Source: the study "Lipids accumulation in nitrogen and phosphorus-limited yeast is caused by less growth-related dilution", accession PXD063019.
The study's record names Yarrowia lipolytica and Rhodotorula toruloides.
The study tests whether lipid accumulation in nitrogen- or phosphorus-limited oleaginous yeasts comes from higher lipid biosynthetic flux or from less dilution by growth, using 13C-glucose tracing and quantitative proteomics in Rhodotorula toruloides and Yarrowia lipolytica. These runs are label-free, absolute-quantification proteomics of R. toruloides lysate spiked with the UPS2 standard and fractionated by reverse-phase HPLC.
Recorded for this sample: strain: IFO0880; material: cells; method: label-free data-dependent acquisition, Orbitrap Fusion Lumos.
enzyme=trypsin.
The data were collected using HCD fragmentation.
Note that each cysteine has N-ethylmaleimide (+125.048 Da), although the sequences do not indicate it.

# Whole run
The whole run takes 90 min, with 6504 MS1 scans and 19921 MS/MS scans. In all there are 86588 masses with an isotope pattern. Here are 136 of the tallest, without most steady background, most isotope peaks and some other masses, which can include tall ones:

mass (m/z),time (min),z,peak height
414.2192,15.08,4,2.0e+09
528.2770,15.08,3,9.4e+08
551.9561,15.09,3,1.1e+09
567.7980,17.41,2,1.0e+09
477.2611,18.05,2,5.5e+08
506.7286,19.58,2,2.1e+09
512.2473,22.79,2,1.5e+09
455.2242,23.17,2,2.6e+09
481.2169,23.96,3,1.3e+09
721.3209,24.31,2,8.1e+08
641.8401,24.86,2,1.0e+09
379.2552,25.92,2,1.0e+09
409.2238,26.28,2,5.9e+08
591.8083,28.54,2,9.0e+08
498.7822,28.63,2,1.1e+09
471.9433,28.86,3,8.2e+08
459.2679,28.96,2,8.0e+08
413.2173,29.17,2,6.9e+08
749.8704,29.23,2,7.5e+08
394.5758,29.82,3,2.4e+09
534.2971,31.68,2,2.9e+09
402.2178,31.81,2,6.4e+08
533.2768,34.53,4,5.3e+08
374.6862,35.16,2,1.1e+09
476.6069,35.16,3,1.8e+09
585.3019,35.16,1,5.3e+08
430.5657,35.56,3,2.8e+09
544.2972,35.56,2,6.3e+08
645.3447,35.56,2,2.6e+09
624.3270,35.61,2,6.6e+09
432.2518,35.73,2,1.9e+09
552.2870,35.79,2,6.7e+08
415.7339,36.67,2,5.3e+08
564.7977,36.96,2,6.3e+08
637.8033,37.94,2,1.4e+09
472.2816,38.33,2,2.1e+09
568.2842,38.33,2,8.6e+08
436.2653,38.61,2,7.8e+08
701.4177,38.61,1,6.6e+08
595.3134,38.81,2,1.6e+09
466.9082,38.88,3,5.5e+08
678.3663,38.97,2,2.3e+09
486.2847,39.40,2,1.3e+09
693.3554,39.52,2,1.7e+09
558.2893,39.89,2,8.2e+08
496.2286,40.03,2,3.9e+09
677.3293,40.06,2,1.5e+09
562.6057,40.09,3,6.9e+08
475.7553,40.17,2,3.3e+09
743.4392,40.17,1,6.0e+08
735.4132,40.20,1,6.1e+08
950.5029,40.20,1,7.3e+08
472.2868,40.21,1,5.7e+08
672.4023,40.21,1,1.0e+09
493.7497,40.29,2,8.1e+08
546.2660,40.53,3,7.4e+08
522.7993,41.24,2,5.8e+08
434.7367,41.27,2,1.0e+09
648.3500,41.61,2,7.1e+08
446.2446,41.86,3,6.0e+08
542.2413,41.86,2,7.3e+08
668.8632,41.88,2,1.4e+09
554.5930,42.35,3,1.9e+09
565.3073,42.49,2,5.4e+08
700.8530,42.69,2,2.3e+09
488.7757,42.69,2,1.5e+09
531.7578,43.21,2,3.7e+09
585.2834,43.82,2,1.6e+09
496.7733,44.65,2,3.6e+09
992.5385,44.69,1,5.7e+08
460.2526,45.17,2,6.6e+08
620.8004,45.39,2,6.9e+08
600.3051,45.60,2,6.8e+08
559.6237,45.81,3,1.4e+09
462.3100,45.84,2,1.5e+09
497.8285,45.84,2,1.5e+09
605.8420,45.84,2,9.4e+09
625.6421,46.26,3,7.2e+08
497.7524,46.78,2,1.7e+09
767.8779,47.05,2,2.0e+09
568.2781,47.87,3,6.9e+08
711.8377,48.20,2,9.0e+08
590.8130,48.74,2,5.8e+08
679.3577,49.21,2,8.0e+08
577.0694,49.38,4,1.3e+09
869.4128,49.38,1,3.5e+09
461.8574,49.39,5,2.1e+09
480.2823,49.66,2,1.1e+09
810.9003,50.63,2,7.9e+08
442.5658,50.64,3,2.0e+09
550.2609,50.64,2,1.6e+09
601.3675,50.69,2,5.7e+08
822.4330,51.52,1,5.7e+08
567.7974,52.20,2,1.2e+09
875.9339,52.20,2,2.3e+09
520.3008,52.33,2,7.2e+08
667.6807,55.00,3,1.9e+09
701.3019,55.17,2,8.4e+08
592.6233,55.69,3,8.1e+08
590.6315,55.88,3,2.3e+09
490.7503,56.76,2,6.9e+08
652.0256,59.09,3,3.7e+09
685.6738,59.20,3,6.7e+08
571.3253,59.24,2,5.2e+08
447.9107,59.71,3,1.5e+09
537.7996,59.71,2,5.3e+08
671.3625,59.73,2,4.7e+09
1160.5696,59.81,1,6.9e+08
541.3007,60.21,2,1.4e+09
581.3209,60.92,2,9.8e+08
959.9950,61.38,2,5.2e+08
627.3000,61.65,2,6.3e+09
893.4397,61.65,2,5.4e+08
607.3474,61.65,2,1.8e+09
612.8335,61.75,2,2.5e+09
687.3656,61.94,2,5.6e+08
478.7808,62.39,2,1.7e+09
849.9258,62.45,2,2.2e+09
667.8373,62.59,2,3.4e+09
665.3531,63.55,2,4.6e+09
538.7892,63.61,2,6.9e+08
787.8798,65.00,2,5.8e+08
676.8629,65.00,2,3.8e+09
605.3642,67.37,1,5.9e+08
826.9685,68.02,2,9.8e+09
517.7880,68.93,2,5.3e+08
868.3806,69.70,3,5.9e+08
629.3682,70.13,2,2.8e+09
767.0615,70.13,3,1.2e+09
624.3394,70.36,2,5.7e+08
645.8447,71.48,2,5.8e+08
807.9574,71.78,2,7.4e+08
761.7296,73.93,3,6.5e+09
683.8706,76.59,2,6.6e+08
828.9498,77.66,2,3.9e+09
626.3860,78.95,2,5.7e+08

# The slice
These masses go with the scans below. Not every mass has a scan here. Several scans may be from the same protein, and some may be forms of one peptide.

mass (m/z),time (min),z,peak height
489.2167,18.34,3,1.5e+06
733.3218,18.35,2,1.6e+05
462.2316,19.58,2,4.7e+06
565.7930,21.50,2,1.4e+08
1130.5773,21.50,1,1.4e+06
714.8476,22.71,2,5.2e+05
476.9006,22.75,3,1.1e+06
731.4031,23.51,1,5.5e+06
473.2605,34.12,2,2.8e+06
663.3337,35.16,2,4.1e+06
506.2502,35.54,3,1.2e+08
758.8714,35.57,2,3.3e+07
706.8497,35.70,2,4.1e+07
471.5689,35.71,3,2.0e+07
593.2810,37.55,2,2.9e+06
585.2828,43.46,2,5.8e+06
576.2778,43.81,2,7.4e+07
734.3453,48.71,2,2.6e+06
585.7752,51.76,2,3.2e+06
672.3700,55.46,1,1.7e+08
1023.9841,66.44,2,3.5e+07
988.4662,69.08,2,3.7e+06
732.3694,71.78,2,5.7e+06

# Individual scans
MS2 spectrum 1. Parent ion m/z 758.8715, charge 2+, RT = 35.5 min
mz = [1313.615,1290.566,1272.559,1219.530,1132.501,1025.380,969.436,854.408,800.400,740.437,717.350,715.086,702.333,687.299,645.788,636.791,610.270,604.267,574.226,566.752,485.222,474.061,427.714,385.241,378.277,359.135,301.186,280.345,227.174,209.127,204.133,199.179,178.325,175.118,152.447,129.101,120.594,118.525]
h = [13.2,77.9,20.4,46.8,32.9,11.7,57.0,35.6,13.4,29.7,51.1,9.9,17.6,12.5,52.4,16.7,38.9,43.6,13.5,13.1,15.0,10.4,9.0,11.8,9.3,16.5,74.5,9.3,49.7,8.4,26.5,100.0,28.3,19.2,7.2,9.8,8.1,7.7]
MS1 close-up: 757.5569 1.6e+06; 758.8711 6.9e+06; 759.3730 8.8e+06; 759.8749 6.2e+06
Identified fragments:
ion	m/z
y2 +GK	204.13
y6	604.27
y7 +L	717.35
y8 +H	854.41
y8++	427.71
y9 +N(+0.98)	969.44
y9++	485.22
y10 +Y	1132.50
y10++	566.75
y11 +S	1219.53
y11++	610.27
y12 +A	1290.57
y12++	645.79
y13++ +I	702.33
b2 +LI	227.17
b4 +AS	385.24
b7 +YN(+0.98)H	800.40
b12	1313.62
y1-H2O	129.10
y12-H2O	1272.56
a2	199.18
Proposed peptides: {"LIASYN(+0.98)HLGNNDGK": 0.99}
From: Inositol-3-phosphate synthase (RHTO0S_16e04588g, A0A061BME0)

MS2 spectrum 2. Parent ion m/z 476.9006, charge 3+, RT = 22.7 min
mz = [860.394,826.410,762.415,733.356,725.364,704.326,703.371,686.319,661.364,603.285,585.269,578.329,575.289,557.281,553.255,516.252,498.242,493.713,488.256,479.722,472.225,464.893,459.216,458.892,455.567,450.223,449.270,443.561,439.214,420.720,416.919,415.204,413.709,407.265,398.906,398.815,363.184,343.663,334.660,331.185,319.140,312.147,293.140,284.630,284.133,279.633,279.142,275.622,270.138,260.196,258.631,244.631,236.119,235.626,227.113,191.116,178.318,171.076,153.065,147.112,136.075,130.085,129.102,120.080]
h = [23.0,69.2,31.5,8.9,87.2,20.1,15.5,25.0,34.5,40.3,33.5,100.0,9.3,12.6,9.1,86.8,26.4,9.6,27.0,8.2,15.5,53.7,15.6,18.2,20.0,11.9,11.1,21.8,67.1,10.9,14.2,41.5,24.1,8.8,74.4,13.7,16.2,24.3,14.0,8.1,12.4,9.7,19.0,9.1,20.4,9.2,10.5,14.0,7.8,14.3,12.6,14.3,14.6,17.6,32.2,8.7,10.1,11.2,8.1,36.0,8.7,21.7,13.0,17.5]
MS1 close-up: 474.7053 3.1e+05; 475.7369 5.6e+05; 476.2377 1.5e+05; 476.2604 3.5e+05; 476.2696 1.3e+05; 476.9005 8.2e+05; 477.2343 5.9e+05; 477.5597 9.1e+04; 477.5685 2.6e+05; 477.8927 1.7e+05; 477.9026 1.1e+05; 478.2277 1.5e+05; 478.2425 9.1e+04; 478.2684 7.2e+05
Identified fragments:
ion	m/z
y1 +K	147.11
y2 +I	260.20
y3 +F	407.27
y5 +GN	578.33
y6 +M(+15.99)	725.36
y6++	363.18
y7 +T	826.41
y7++	413.71
b4	415.20
b5 +T	516.25
b5++	258.63
b6 +S	603.29
b7 +T	704.33
y1-H2O	129.10
y1-NH3	130.09
y6-CH4SO	661.36
y6-CH4SO++	331.19
y7-CH4SO	762.42
b2-NH3	227.11
b3-NH3	284.13
b5-H2O	498.24
b6-H2O	585.27
b6-H2O++	293.14
b7-H2O	686.32
b7-H2O++	343.66
a5	488.26
a6	575.29
prec-CH4SO+++	455.57
internal GNF	319.14
imm. F	120.08
Proposed peptides: {"SRGNTSTM(+15.99)GNFIK": 0.99}
From: Small ribosomal subunit protein uS5 (FGENESH: predicted gene_3.548, A0A061AXW8)

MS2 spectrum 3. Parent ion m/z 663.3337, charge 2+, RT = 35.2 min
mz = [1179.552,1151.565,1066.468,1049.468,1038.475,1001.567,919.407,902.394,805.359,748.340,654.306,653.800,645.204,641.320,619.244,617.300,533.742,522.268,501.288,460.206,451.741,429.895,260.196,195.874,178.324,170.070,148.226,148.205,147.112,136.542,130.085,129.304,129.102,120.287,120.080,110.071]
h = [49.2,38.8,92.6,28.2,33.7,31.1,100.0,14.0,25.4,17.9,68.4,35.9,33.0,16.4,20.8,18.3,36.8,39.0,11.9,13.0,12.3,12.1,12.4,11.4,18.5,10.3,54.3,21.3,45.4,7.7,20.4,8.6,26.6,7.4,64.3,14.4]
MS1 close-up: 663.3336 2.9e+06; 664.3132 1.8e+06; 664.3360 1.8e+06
Identified fragments:
ion	m/z
y1 +K	147.11
y2 +I	260.20
b6	617.30
b7 +M	748.34
b8 +G	805.36
b9 +N	919.41
b9++	460.21
b10 +F	1066.47
b10++	533.74
b11 +I	1179.55
y1-H2O	129.10
y1-NH3	130.09
a10	1038.48
a11	1151.57
imm. F	120.08
Proposed peptides: {"RGNTSTMGNFIK": 0.99}
From: Small ribosomal subunit protein uS5 (FGENESH: predicted gene_3.548, A0A061AXW8)

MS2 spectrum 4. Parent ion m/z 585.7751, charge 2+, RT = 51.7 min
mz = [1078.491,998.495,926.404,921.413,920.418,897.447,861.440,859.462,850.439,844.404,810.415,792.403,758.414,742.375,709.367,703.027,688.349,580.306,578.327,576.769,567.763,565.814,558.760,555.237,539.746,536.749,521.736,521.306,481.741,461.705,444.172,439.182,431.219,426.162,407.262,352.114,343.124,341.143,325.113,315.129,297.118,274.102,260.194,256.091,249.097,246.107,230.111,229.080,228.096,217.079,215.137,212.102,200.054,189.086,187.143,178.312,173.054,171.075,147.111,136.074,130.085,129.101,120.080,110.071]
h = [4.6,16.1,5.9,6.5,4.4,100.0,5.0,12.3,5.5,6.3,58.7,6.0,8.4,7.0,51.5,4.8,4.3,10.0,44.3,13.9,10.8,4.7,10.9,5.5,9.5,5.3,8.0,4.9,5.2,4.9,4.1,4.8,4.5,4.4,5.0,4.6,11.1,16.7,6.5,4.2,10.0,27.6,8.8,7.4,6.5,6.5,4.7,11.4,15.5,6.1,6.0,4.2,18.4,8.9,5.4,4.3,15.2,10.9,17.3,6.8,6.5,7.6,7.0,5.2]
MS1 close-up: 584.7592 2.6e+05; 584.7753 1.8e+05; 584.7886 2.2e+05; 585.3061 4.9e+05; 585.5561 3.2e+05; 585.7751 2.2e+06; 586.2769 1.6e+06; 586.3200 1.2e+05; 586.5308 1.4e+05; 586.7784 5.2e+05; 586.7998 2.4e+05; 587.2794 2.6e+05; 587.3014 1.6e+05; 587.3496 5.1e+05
Relative to scan 2, this peptide measures about 258.14 Da lighter. Recurring here: that scan's y1, y2, y3 and y5.
Identified fragments:
ion	m/z
y1 +K	147.11
y2 +I	260.19
y3 +F	407.26
y4 +N	521.31
y5 +G	578.33
y6 +M	709.37
y7 +T	810.42
y8 +S	897.45
y9 +T	998.50
b2 +GN(+0.98)	173.05
b3 +T	274.10
y1-H2O	129.10
y1-NH3	130.09
y7-H2O	792.40
b3-H2O	256.09
b4-H2O	343.12
b5-H2O	444.17
a3	246.11
prec-H2O++	576.77
internal TS-H2O	171.08
internal TS	189.09
internal N(+0.98)T	217.08
imm. F	120.08
Proposed peptides: {"GN(+0.98)TSTMGNFIK": 0.95}
From: Small ribosomal subunit protein uS5 (FGENESH: predicted gene_3.548, A0A061AXW8)

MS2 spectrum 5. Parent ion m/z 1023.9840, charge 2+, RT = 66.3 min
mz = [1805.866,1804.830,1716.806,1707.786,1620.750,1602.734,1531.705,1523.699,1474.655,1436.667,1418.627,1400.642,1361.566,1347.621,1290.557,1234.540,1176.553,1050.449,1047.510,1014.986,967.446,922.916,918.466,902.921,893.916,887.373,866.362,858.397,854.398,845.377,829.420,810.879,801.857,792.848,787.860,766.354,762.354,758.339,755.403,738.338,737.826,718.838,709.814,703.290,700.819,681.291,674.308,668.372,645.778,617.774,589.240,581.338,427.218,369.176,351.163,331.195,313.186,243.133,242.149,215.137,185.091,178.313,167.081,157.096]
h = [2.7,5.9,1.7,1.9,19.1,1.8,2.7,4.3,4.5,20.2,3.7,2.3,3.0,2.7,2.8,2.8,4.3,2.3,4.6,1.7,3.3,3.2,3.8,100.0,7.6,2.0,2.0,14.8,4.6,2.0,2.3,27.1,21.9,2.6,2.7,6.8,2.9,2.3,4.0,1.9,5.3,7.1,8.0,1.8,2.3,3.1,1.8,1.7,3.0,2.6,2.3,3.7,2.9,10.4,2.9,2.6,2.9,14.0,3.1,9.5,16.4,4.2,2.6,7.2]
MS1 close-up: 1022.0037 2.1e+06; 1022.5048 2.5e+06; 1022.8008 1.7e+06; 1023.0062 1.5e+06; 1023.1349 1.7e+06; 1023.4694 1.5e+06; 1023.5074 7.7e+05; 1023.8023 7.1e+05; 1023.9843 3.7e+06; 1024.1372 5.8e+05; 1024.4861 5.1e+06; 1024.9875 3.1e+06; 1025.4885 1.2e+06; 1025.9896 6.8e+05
Identified fragments:
ion	m/z
y3 +QLA	331.20
y5 +HL	581.34
y6 +S	668.37
y7 +S	755.40
y8 +Y	918.47
y9 +E	1047.51
y10 +E	1176.55
y12 +PY	1436.67
y12++	718.84
y13 +S	1523.70
y13++	762.35
y14 +P	1620.75
y14++	810.88
y15 +S	1707.79
y15++	854.40
y16 +P	1804.83
y16++	902.92
y17++ +E	967.45
b2 +IE	243.13
b4 +PS	427.22
b16++	922.92
y3-H2O	313.19
y14-H2O	1602.73
y16-H2O++	893.92
a2	215.14
prec-H2O++	1014.99
internal PS-CO	157.10
internal PS-H2O	167.08
internal PS	185.09
internal LQ	242.15
internal PSPS	369.18
internal PSPYEE	703.29
Proposed peptides: {"IEPSPSPYEEYSSHLQLA": 0.99}
From: Small ribosomal subunit protein uS5 (FGENESH: predicted gene_3.548, A0A061AXW8)

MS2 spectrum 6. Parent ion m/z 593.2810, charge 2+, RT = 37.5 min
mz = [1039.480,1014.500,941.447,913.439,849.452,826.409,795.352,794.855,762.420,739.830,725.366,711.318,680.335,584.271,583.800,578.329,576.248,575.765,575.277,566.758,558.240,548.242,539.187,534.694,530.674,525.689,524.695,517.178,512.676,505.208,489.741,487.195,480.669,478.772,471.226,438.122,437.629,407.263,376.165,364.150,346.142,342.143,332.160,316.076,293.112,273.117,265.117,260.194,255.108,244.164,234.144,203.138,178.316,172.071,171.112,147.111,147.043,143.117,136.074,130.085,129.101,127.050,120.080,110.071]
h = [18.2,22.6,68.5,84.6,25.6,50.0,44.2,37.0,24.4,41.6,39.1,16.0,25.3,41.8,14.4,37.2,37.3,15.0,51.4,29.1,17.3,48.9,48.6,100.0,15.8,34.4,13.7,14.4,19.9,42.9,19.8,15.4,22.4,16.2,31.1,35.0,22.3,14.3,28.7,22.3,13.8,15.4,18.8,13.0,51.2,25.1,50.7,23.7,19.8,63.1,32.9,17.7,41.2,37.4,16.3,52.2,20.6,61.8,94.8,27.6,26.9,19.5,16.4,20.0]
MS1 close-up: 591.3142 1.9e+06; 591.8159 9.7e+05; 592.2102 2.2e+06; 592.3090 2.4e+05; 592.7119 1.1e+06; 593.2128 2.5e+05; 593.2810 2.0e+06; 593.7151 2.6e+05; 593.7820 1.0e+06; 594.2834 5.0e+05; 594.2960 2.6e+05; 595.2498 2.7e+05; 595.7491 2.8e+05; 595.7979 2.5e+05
Against scan 2, this peptide measures about 243.13 Da lighter. The peaks in common include that scan's y1, y2, y3, y5, y6 and y7. Shifted by that mass: scan 2's b4 to 172.07 (b2 here), b5 to 273.12 (b3 here).
Identified fragments:
ion	m/z
y1 +K	147.11
y2 +I	260.19
y3 +F	407.26
y5 +GN	578.33
y6 +M(+15.99)	725.37
y7 +T	826.41
y8 +S	913.44
y9 +T	1014.50
b2 +GN	172.07
b3 +T	273.12
y1-H2O	129.10
y1-NH3	130.09
b3-H2O	255.11
b4-H2O	342.14
prec-H2O++	584.27
imm. F	120.08
Proposed peptides: {"GNTSTM(+15.99)GNFIK": 0.99}
From: Small ribosomal subunit protein uS5 (FGENESH: predicted gene_3.548, A0A061AXW8)

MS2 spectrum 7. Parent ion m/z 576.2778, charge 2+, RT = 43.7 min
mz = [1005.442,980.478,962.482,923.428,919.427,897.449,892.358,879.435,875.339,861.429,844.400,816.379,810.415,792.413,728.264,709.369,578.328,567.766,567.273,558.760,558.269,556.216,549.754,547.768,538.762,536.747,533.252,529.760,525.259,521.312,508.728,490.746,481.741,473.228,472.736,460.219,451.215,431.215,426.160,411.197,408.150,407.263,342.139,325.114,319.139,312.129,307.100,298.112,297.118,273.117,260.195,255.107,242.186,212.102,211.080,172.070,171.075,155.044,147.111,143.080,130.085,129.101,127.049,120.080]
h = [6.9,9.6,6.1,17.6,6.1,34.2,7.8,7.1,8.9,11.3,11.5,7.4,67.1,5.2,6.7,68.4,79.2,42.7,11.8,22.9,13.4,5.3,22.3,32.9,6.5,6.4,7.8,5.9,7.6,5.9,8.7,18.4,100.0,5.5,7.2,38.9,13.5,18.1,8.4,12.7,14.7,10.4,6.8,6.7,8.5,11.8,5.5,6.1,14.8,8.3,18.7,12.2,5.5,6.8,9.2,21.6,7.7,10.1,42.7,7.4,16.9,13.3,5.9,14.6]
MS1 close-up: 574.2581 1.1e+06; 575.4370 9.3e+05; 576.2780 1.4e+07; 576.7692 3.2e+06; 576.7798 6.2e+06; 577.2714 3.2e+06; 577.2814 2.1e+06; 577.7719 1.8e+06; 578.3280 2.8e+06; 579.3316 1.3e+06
Relative to scan 4, this peptide measures about 18.99 Da lighter. The peaks in common include that scan's y1, y2, y3, y4, y5, y6 and y7.
Identified fragments:
ion	m/z
y1 +K	147.11
y2 +I	260.20
y3 +F	407.26
y4 +N	521.31
y5 +G	578.33
y6 +M	709.37
y7 +T	810.42
y8 +S(-18.01)	879.44
y9 +T	980.48
y9++	490.75
y10++ +N	547.77
b2 +GN	172.07
b3 +T	273.12
b4 +S(-18.01)	342.14
b9	892.36
b10 +I	1005.44
y1-H2O	129.10
y1-NH3	130.09
y2-H2O	242.19
y7-H2O	792.41
y8-H2O	861.43
y8-H2O++	431.22
y9-H2O	962.48
y9-H2O++	481.74
y10-H2O++	538.76
b2-NH3	155.04
b3-H2O	255.11
b4-NH3	325.11
b5-NH3	426.16
b6-H2O	556.22
b8-NH3	728.26
b9-NH3	875.34
prec-H2O++	567.27
prec-NH3++	567.77
internal TS(-18.01)-CO	143.08
internal TS(-18.01)	171.08
internal GNF	319.14
imm. F	120.08
Proposed peptides: {"GNTS(-18.01)TMGNFIK": 0.60, "GNT(-18.01)STMGNFIK": 0.20, "GNTST(-18.01)MGNFIK": 0.10}
From: Small ribosomal subunit protein uS5 (FGENESH: predicted gene_3.548, A0A061AXW8)

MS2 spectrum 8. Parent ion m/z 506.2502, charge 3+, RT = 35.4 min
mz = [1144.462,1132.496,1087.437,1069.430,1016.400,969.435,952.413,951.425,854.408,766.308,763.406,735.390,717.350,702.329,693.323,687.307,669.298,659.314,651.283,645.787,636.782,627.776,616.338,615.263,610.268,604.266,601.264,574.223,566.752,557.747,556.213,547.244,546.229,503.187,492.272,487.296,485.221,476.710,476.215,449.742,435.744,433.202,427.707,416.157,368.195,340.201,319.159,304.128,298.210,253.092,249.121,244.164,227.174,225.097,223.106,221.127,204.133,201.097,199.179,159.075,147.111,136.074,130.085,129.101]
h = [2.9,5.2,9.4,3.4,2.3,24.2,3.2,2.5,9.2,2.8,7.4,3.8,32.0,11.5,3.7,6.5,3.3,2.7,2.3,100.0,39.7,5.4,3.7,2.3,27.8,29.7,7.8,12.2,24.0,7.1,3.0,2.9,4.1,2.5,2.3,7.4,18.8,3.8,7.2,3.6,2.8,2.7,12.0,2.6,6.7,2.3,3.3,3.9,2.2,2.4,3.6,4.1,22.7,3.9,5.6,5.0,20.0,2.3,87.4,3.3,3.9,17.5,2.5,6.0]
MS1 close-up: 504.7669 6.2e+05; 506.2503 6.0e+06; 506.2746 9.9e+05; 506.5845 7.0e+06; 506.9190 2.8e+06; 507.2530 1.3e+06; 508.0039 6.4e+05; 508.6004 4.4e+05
Same neutral mass as scan 1, at another charge and at about the same time. Recurring here: that scan's y8++, y9, y9++, y10, y10++, y11++, y12++ and y13++.
Identified fragments:
ion	m/z
y1 +K	147.11
y2 +G	204.13
y3 +D	319.16
y4 +N	433.20
y5 +N	547.24
y6 +G	604.27
y7 +L	717.35
y8 +H	854.41
y8++	427.71
y9 +N(+0.98)	969.44
y9++	485.22
y10 +Y	1132.50
y10++	566.75
y11++ +S	610.27
y12++ +A	645.79
y13++ +I	702.33
b2 +LI	227.17
b3 +A	298.21
y1-H2O	129.10
y1-NH3	130.09
y9-H2O	951.43
y9-NH3	952.41
y9-H2O++	476.22
y9-NH3++	476.71
y10-H2O++	557.75
y11-H2O++	601.26
y12-H2O++	636.78
y13-H2O++	693.32
a2	199.18
internal AS	159.08
internal N(+0.98)H-CO	225.10
internal N(+0.98)H	253.09
internal YN(+0.98)H	416.16
internal SYN(+0.98)H	503.19
imm. Y	136.07
Proposed peptides: {"LIASYN(+0.98)HLGNNDGK": 0.99}
From: Inositol-3-phosphate synthase (RHTO0S_16e04588g, A0A061BME0)

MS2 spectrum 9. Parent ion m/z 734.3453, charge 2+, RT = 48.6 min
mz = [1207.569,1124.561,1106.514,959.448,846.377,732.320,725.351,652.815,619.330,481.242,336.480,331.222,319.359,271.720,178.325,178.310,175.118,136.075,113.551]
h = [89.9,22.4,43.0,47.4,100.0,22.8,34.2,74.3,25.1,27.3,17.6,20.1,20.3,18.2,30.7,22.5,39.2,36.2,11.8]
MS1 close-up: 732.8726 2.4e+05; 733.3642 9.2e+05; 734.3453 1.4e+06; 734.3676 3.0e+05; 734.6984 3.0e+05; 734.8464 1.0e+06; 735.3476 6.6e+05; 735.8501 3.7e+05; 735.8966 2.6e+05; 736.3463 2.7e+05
Identified fragments:
ion	m/z
y1 +R	175.12
y6	732.32
y7 +N	846.38
y8 +I	959.45
y9 +F	1106.51
y10 +T	1207.57
y11++ +P	652.82
prec-H2O++	725.35
imm. Y	136.08
Proposed peptides: {"YPTFINANQEDR": 0.99}
From: Inositol-3-phosphate synthase (RHTO0S_16e04588g, A0A061BME0)

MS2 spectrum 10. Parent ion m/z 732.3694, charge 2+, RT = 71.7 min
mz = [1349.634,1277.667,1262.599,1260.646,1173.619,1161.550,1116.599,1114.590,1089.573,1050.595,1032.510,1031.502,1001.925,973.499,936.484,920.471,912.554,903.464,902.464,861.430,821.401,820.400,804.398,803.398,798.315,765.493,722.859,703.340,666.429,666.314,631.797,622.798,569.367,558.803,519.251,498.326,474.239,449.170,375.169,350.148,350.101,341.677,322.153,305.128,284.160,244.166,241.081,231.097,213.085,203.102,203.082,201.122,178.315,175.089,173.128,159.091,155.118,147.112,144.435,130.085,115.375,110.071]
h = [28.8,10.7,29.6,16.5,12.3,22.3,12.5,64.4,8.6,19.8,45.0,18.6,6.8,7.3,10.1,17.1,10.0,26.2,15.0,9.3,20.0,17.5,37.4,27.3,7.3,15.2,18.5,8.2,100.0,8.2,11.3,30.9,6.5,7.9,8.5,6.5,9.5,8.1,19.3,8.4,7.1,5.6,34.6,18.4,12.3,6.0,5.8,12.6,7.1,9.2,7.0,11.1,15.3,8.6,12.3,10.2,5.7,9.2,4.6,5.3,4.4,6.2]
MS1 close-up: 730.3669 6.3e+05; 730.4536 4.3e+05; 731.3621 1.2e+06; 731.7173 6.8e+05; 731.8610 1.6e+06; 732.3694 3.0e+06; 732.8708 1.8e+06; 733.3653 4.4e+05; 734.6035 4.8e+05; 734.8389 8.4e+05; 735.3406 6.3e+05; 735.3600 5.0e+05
Identified fragments:
ion	m/z
y5	569.37
y6 +P	666.43
y7 +V	765.49
y10 +SDM(+15.99)	1114.59
y11 +Y	1277.67
b2 +WY	350.15
b6	798.32
y10-CH4SO	1050.60
y11-NH3	1260.65
a2	322.15
internal SDM(+15.99)	350.10
internal SDM(+15.99)V	449.17
imm. W	159.09
Proposed peptides: {"WYSDM(+15.99)VPPLLAR": 0.75, "something unlisted": 0.25}
From: Phenylalanine ammonia lyase (FGENESH: predicted gene_1.66, A0A0K3C6W7), if the peptide is right

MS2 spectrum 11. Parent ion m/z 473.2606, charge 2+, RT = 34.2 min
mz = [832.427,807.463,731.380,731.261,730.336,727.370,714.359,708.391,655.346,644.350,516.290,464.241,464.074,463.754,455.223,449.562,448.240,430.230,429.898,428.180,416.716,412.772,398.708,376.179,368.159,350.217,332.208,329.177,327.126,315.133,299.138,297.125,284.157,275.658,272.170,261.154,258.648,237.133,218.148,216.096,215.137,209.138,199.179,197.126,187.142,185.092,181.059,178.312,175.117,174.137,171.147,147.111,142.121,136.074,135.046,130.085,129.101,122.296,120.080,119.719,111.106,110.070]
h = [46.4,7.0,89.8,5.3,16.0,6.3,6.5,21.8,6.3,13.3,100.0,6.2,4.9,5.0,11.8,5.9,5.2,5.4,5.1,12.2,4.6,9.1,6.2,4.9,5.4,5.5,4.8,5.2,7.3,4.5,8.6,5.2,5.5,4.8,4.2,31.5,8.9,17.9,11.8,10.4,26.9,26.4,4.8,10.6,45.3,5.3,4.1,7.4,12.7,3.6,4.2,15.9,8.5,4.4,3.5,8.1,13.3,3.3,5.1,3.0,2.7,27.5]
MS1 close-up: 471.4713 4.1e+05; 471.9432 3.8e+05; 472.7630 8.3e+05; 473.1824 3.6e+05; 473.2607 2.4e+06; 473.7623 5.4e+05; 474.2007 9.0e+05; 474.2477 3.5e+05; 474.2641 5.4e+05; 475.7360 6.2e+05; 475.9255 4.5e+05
Identified fragments:
ion	m/z
y1 +R	175.12
y2 +P	272.17
y4 +PF	516.29
y4++	258.65
y5 +Q	644.35
y6 +S	731.38
y7 +T	832.43
y7++	416.72
b2 +IT	215.14
b4 +SQ	430.23
y6-NH3	714.36
b2-H2O	197.13
b3-H2O	284.16
a2	187.14
internal SQ	216.10
imm. F	120.08
Proposed peptides: {"ITSQPFPR": 0.95}
From: BY PROTMAP: gi|342321401|gb|EGU13335.1| putative Sulfite oxidase [Rhodotorula glutinis ATCC 204091] (FGENESH: predicted gene_2.403, A0A0K3C921)

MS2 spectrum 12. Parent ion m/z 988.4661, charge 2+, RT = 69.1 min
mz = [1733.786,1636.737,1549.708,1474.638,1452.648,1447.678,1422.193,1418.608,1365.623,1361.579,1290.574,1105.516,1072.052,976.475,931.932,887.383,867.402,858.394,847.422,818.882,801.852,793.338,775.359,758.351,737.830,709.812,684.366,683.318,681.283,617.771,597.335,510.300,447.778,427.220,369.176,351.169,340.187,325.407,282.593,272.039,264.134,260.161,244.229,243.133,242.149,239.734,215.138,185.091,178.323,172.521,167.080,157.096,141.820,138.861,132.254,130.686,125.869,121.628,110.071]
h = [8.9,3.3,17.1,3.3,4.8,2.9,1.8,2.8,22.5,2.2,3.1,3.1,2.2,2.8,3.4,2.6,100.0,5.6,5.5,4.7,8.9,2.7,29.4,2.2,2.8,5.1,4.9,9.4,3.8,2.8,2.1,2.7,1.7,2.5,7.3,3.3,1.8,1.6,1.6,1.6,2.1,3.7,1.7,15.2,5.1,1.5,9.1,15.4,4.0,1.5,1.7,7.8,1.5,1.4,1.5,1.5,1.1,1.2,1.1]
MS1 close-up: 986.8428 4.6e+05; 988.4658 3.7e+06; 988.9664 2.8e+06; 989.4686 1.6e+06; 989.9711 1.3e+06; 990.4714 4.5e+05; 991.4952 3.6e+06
Against scan 5, this peptide measures about 71.04 Da lighter. Shared peaks include scan 5's b2 and b4. Shifted by that mass: scan 5's y3 to 260.16 (y2 here), y5 to 510.30 (y4 here), y6 to 597.34 (y5 here), y7 to 684.37 (y6 here), y8 to 847.42 (y7 here).
Identified fragments:
ion	m/z
y2 +QL	260.16
y4 +HL	510.30
y5 +S	597.34
y6 +S	684.37
y7 +Y	847.42
y8 +E	976.48
y9 +E	1105.52
y11 +PY	1365.62
y11++	683.32
y12 +S	1452.65
y13 +P	1549.71
y13++	775.36
y14 +S	1636.74
y14++	818.88
y15 +P	1733.79
y15++	867.40
y16++ +E	931.93
b2 +IE	243.13
b3 +P	340.19
b4 +S	427.22
y2-H2O	242.15
y15-H2O++	858.39
b12-H2O	1361.58
b14-H2O++	793.34
a2	215.14
internal PS-CO	157.10
internal PS-H2O	167.08
internal PS	185.09
internal PSPS	369.18
imm. H	110.07
Proposed peptides: {"IEPSPSPYEEYSSHLQL": 0.99}
From: Small ribosomal subunit protein uS5 (FGENESH: predicted gene_3.548, A0A061AXW8)

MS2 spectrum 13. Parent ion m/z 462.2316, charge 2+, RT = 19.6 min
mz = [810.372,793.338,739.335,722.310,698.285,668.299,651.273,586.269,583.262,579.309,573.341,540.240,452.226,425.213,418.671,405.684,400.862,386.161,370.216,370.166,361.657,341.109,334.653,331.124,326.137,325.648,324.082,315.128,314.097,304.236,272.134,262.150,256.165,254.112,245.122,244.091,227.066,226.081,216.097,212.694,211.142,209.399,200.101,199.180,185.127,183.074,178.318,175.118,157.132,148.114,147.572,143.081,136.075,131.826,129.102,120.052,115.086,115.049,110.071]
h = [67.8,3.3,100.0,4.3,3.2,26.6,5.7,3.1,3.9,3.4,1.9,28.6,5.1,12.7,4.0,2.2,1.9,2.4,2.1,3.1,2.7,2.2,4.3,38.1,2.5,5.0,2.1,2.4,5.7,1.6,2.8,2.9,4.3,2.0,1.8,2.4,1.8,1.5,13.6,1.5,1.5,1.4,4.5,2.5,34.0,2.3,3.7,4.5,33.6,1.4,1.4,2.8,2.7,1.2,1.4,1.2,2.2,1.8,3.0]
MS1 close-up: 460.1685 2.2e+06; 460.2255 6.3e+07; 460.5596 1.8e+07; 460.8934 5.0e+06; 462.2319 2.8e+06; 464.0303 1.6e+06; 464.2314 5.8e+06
Identified fragments:
ion	m/z
y1 +R	175.12
y2 +S	262.15
y3 +Y	425.21
y4 +D	540.24
y5 +Q	668.30
y5++	334.65
y6 +A	739.34
y6++	370.17
y7 +A	810.37
y7++	405.68
b2 +IA	185.13
b3 +A	256.17
y2-NH3	245.12
y5-NH3	651.27
y5-H2O++	325.65
y5-NH3++	326.14
y6-NH3	722.31
y6-NH3++	361.66
y7-NH3	793.34
a2	157.13
internal AA-CO	115.09
internal AA	143.08
internal AQ	200.10
internal QD-CO	216.10
internal QD	244.09
internal AQD	315.13
imm. Y	136.08
Proposed peptides: {"IAAQDYSR": 0.99}
From: CNH domain-containing protein (AAT19DRAFT_16176, A0A2T0A5Y1)

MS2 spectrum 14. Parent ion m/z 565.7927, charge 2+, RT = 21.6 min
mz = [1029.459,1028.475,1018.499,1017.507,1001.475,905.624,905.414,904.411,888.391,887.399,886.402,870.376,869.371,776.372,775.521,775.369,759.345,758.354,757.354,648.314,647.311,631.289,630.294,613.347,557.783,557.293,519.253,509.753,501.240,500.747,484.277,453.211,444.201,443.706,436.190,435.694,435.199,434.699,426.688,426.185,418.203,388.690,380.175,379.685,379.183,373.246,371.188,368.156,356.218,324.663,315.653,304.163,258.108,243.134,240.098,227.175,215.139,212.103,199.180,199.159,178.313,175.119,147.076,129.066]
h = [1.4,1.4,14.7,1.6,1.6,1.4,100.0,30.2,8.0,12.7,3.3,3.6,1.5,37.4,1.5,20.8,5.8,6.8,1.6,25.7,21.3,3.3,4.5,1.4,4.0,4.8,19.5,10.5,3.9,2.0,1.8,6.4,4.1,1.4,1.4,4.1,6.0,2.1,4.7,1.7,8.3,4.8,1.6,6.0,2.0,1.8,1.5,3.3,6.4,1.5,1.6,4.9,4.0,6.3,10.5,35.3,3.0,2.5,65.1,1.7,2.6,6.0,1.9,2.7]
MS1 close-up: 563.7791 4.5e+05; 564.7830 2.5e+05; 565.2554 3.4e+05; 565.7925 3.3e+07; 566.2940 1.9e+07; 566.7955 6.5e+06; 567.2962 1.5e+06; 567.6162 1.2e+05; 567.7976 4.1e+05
Identified fragments:
ion	m/z
y1 +R	175.12
y2 +E	304.16
y3 +N	418.20
y4 +T	519.25
y5 +Q	647.31
y6 +Q	775.37
y7 +E	904.41
b2 +LL	227.18
b3 +E	356.22
b4 +Q	484.28
y4-H2O	501.24
y6-H2O	757.35
y6-H2O++	379.18
y7-H2O	886.40
y7-H2O++	443.71
y7-NH3++	444.20
a2	199.18
internal LE-CO	215.14
internal EQ-H2O	240.10
internal LE	243.13
internal EQ	258.11
Proposed peptides: {"LLEQQTNER": 0.99}
From: BY PROTMAP: gi|342319567|gb|EGU11514.1| Signal transducer [Rhodotorula glutinis ATCC 204091] (FGENESH: predicted gene_6.25, A0A0K3CF94)

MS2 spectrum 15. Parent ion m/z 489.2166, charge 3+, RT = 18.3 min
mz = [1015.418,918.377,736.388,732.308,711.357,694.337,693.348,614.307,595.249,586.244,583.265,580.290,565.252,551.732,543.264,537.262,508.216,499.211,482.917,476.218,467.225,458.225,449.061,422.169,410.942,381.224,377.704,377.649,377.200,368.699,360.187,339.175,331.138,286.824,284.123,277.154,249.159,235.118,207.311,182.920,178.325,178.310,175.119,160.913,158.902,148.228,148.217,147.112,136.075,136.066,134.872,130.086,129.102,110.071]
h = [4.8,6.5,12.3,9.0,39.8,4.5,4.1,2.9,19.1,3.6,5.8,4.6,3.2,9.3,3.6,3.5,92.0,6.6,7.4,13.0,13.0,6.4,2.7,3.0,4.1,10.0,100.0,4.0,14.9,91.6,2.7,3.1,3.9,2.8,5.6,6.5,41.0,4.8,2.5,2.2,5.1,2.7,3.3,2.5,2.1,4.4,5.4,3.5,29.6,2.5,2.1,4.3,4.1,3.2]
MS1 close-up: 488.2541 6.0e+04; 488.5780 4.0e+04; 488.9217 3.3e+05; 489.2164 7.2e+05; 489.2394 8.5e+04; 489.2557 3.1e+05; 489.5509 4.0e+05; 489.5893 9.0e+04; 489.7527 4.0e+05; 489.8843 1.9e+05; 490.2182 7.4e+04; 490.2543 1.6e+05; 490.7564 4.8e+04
Identified fragments:
ion	m/z
y1 +R	175.12
y6	732.31
y8 +GE	918.38
y9 +P	1015.42
y9++	508.22
y10++ +S	551.73
y11++ +S	595.25
b2 +YI	277.15
y7-H2O++	422.17
y9-CH4SO++	476.22
y9-H2O++	499.21
y11-H2O++	586.24
a2	249.16
internal PGE	284.12
imm. H	110.07
imm. Y	136.08
Proposed peptides: {"YISSPGEGESM(+15.99)HR": 0.99}
From: BY PROTMAP: gi|342319567|gb|EGU11514.1| Signal transducer [Rhodotorula glutinis ATCC 204091] (FGENESH: predicted gene_6.25, A0A0K3CF94)

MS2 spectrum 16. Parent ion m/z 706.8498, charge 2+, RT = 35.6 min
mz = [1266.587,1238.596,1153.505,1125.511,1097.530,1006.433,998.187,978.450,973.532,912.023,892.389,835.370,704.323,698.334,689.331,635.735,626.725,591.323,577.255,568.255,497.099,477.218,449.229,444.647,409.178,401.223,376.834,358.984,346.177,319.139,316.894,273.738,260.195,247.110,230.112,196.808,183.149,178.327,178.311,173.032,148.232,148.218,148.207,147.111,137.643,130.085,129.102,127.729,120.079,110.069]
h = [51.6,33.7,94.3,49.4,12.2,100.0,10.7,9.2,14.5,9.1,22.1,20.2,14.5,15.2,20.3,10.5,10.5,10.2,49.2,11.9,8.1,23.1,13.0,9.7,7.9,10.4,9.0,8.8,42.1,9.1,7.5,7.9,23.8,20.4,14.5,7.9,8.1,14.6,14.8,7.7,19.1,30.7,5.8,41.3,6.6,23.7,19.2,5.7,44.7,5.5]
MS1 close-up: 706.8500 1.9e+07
Relative to scan 2, the neutral mass is about 15.99 Da lighter. The peaks in common include that scan's b7, y1 and y2.
Identified fragments:
ion	m/z
y1 +K	147.11
y2 +I	260.20
y8++	449.23
b7	704.32
b8 +M	835.37
b9 +G	892.39
b10 +N	1006.43
b11 +F	1153.51
b11++	577.26
b12 +I	1266.59
y1-H2O	129.10
y1-NH3	130.09
b8-H2O++	409.18
b11-H2O++	568.26
a11	1125.51
a12	1238.60
prec-NH3++	698.33
internal GNF	319.14
imm. F	120.08
Proposed peptides: {"SRGNTSTMGNFIK": 0.99}
From: Small ribosomal subunit protein uS5 (FGENESH: predicted gene_3.548, A0A061AXW8)

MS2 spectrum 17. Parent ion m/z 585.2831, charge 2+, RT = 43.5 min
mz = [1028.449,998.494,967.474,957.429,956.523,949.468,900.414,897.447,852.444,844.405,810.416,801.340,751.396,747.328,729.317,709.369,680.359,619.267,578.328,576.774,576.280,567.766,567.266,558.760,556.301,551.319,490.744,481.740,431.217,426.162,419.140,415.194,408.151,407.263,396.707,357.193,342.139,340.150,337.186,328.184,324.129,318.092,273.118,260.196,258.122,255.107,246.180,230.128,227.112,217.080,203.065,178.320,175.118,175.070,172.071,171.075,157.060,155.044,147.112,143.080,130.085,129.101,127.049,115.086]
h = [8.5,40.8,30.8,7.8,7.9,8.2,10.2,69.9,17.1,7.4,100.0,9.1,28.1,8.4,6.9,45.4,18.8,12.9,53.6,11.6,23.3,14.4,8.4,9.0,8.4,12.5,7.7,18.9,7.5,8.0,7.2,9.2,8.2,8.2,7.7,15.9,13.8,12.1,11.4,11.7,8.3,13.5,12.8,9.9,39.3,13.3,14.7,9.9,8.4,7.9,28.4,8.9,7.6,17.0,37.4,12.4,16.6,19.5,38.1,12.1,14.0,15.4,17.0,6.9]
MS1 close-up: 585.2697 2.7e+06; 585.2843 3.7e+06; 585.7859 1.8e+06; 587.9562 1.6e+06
Relative to scan 4, the neutral mass is about 0.98 Da lighter. Shared peaks include scan 4's y1, y2, y3, y5, y6, y7, y8 and y9. Shifted by that mass: that scan's b2 to 172.07, b3 to 273.12.
Identified fragments:
ion	m/z
y1 +K	147.11
y2 +I	260.20
y3 +F	407.26
y5 +GN	578.33
y6 +M	709.37
y7 +T	810.42
y8 +S	897.45
y9 +T	998.49
b2 +GN	172.07
b3 +T	273.12
y1-H2O	129.10
y1-NH3	130.09
y7-H2O++	396.71
y9-H2O++	490.74
b2-NH3	155.04
b3-H2O	255.11
b4-H2O	342.14
prec-H2O++	576.28
prec-NH3++	576.77
Proposed peptides: {"GNTSTMGNFIK": 0.99}
From: Small ribosomal subunit protein uS5 (FGENESH: predicted gene_3.548, A0A061AXW8)

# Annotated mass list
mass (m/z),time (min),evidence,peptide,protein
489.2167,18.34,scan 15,YISSPGEGESM(+15.99)HR,BY PROTMAP: gi|342319567|gb|EGU11514.1| Signal transducer [Rhodotorula glutinis ATCC 204091] (A0A0K3CF94)
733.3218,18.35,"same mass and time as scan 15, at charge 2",YISSPGEGESM(+15.99)HR,BY PROTMAP: gi|342319567|gb|EGU11514.1| Signal transducer [Rhodotorula glutinis ATCC 204091] (A0A0K3CF94)
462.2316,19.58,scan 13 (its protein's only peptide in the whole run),IAAQDYSR,CNH domain-containing protein (A0A2T0A5Y1) (rests on one peptide)
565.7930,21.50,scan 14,LLEQQTNER,BY PROTMAP: gi|342319567|gb|EGU11514.1| Signal transducer [Rhodotorula glutinis ATCC 204091] (A0A0K3CF94)
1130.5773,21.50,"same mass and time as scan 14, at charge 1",LLEQQTNER,BY PROTMAP: gi|342319567|gb|EGU11514.1| Signal transducer [Rhodotorula glutinis ATCC 204091] (A0A0K3CF94)
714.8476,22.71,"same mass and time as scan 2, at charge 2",SRGNTSTM(+15.99)GNFIK,Small ribosomal subunit protein uS5 (A0A061AXW8)
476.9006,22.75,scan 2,SRGNTSTM(+15.99)GNFIK,Small ribosomal subunit protein uS5 (A0A061AXW8)
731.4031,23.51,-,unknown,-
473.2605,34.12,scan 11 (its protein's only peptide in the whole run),ITSQPFPR,BY PROTMAP: gi|342321401|gb|EGU13335.1| putative Sulfite oxidase [Rhodotorula glutinis ATCC 204091] (A0A0K3C921) (rests on one peptide)
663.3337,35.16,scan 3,RGNTSTMGNFIK,Small ribosomal subunit protein uS5 (A0A061AXW8)
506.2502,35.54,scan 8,LIASYN(+0.98)HLGNNDGK,Inositol-3-phosphate synthase (A0A061BME0)
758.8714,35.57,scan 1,LIASYN(+0.98)HLGNNDGK,Inositol-3-phosphate synthase (A0A061BME0)
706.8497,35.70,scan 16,SRGNTSTMGNFIK,Small ribosomal subunit protein uS5 (A0A061AXW8)
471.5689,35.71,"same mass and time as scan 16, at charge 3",SRGNTSTMGNFIK,Small ribosomal subunit protein uS5 (A0A061AXW8)
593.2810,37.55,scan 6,GNTSTM(+15.99)GNFIK,Small ribosomal subunit protein uS5 (A0A061AXW8)
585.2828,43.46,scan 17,GNTSTMGNFIK,Small ribosomal subunit protein uS5 (A0A061AXW8)
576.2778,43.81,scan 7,GNTS(-18.01)TMGNFIK (site uncertain),Small ribosomal subunit protein uS5 (A0A061AXW8)
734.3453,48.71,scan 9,YPTFINANQEDR,Inositol-3-phosphate synthase (A0A061BME0)
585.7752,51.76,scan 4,GN(+0.98)TSTMGNFIK,Small ribosomal subunit protein uS5 (A0A061AXW8)
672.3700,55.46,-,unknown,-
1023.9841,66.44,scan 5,IEPSPSPYEEYSSHLQLA,Small ribosomal subunit protein uS5 (A0A061AXW8)
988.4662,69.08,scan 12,IEPSPSPYEEYSSHLQL,Small ribosomal subunit protein uS5 (A0A061AXW8)
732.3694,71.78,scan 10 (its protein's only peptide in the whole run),WYSDM(+15.99)VPPLLAR (uncertain),"Phenylalanine ammonia lyase (A0A0K3C6W7), if the peptide is right (rests on one peptide)"

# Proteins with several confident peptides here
- Scans 1, 8 and 9: 2 peptides of Inositol-3-phosphate synthase (RHTO0S_16e04588g, A0A061BME0). These scans cover residues 238-249 and 388-401 of its 589 residues.
- Scans 2, 3, 4, 5, 6, 7, 12, 16 and 17: 5 peptides of Small ribosomal subunit protein uS5 (FGENESH: predicted gene_3.548, A0A061AXW8). These scans cover residues 203-215 and 236-253 of its 258 residues.
- Scans 14 and 15: 2 peptides of BY PROTMAP: gi|342319567|gb|EGU11514.1| Signal transducer [Rhodotorula glutinis ATCC 204091] (FGENESH: predicted gene_6.25, A0A0K3CF94). These scans cover residues 180-188 and 1420-1432 of its 1758 residues.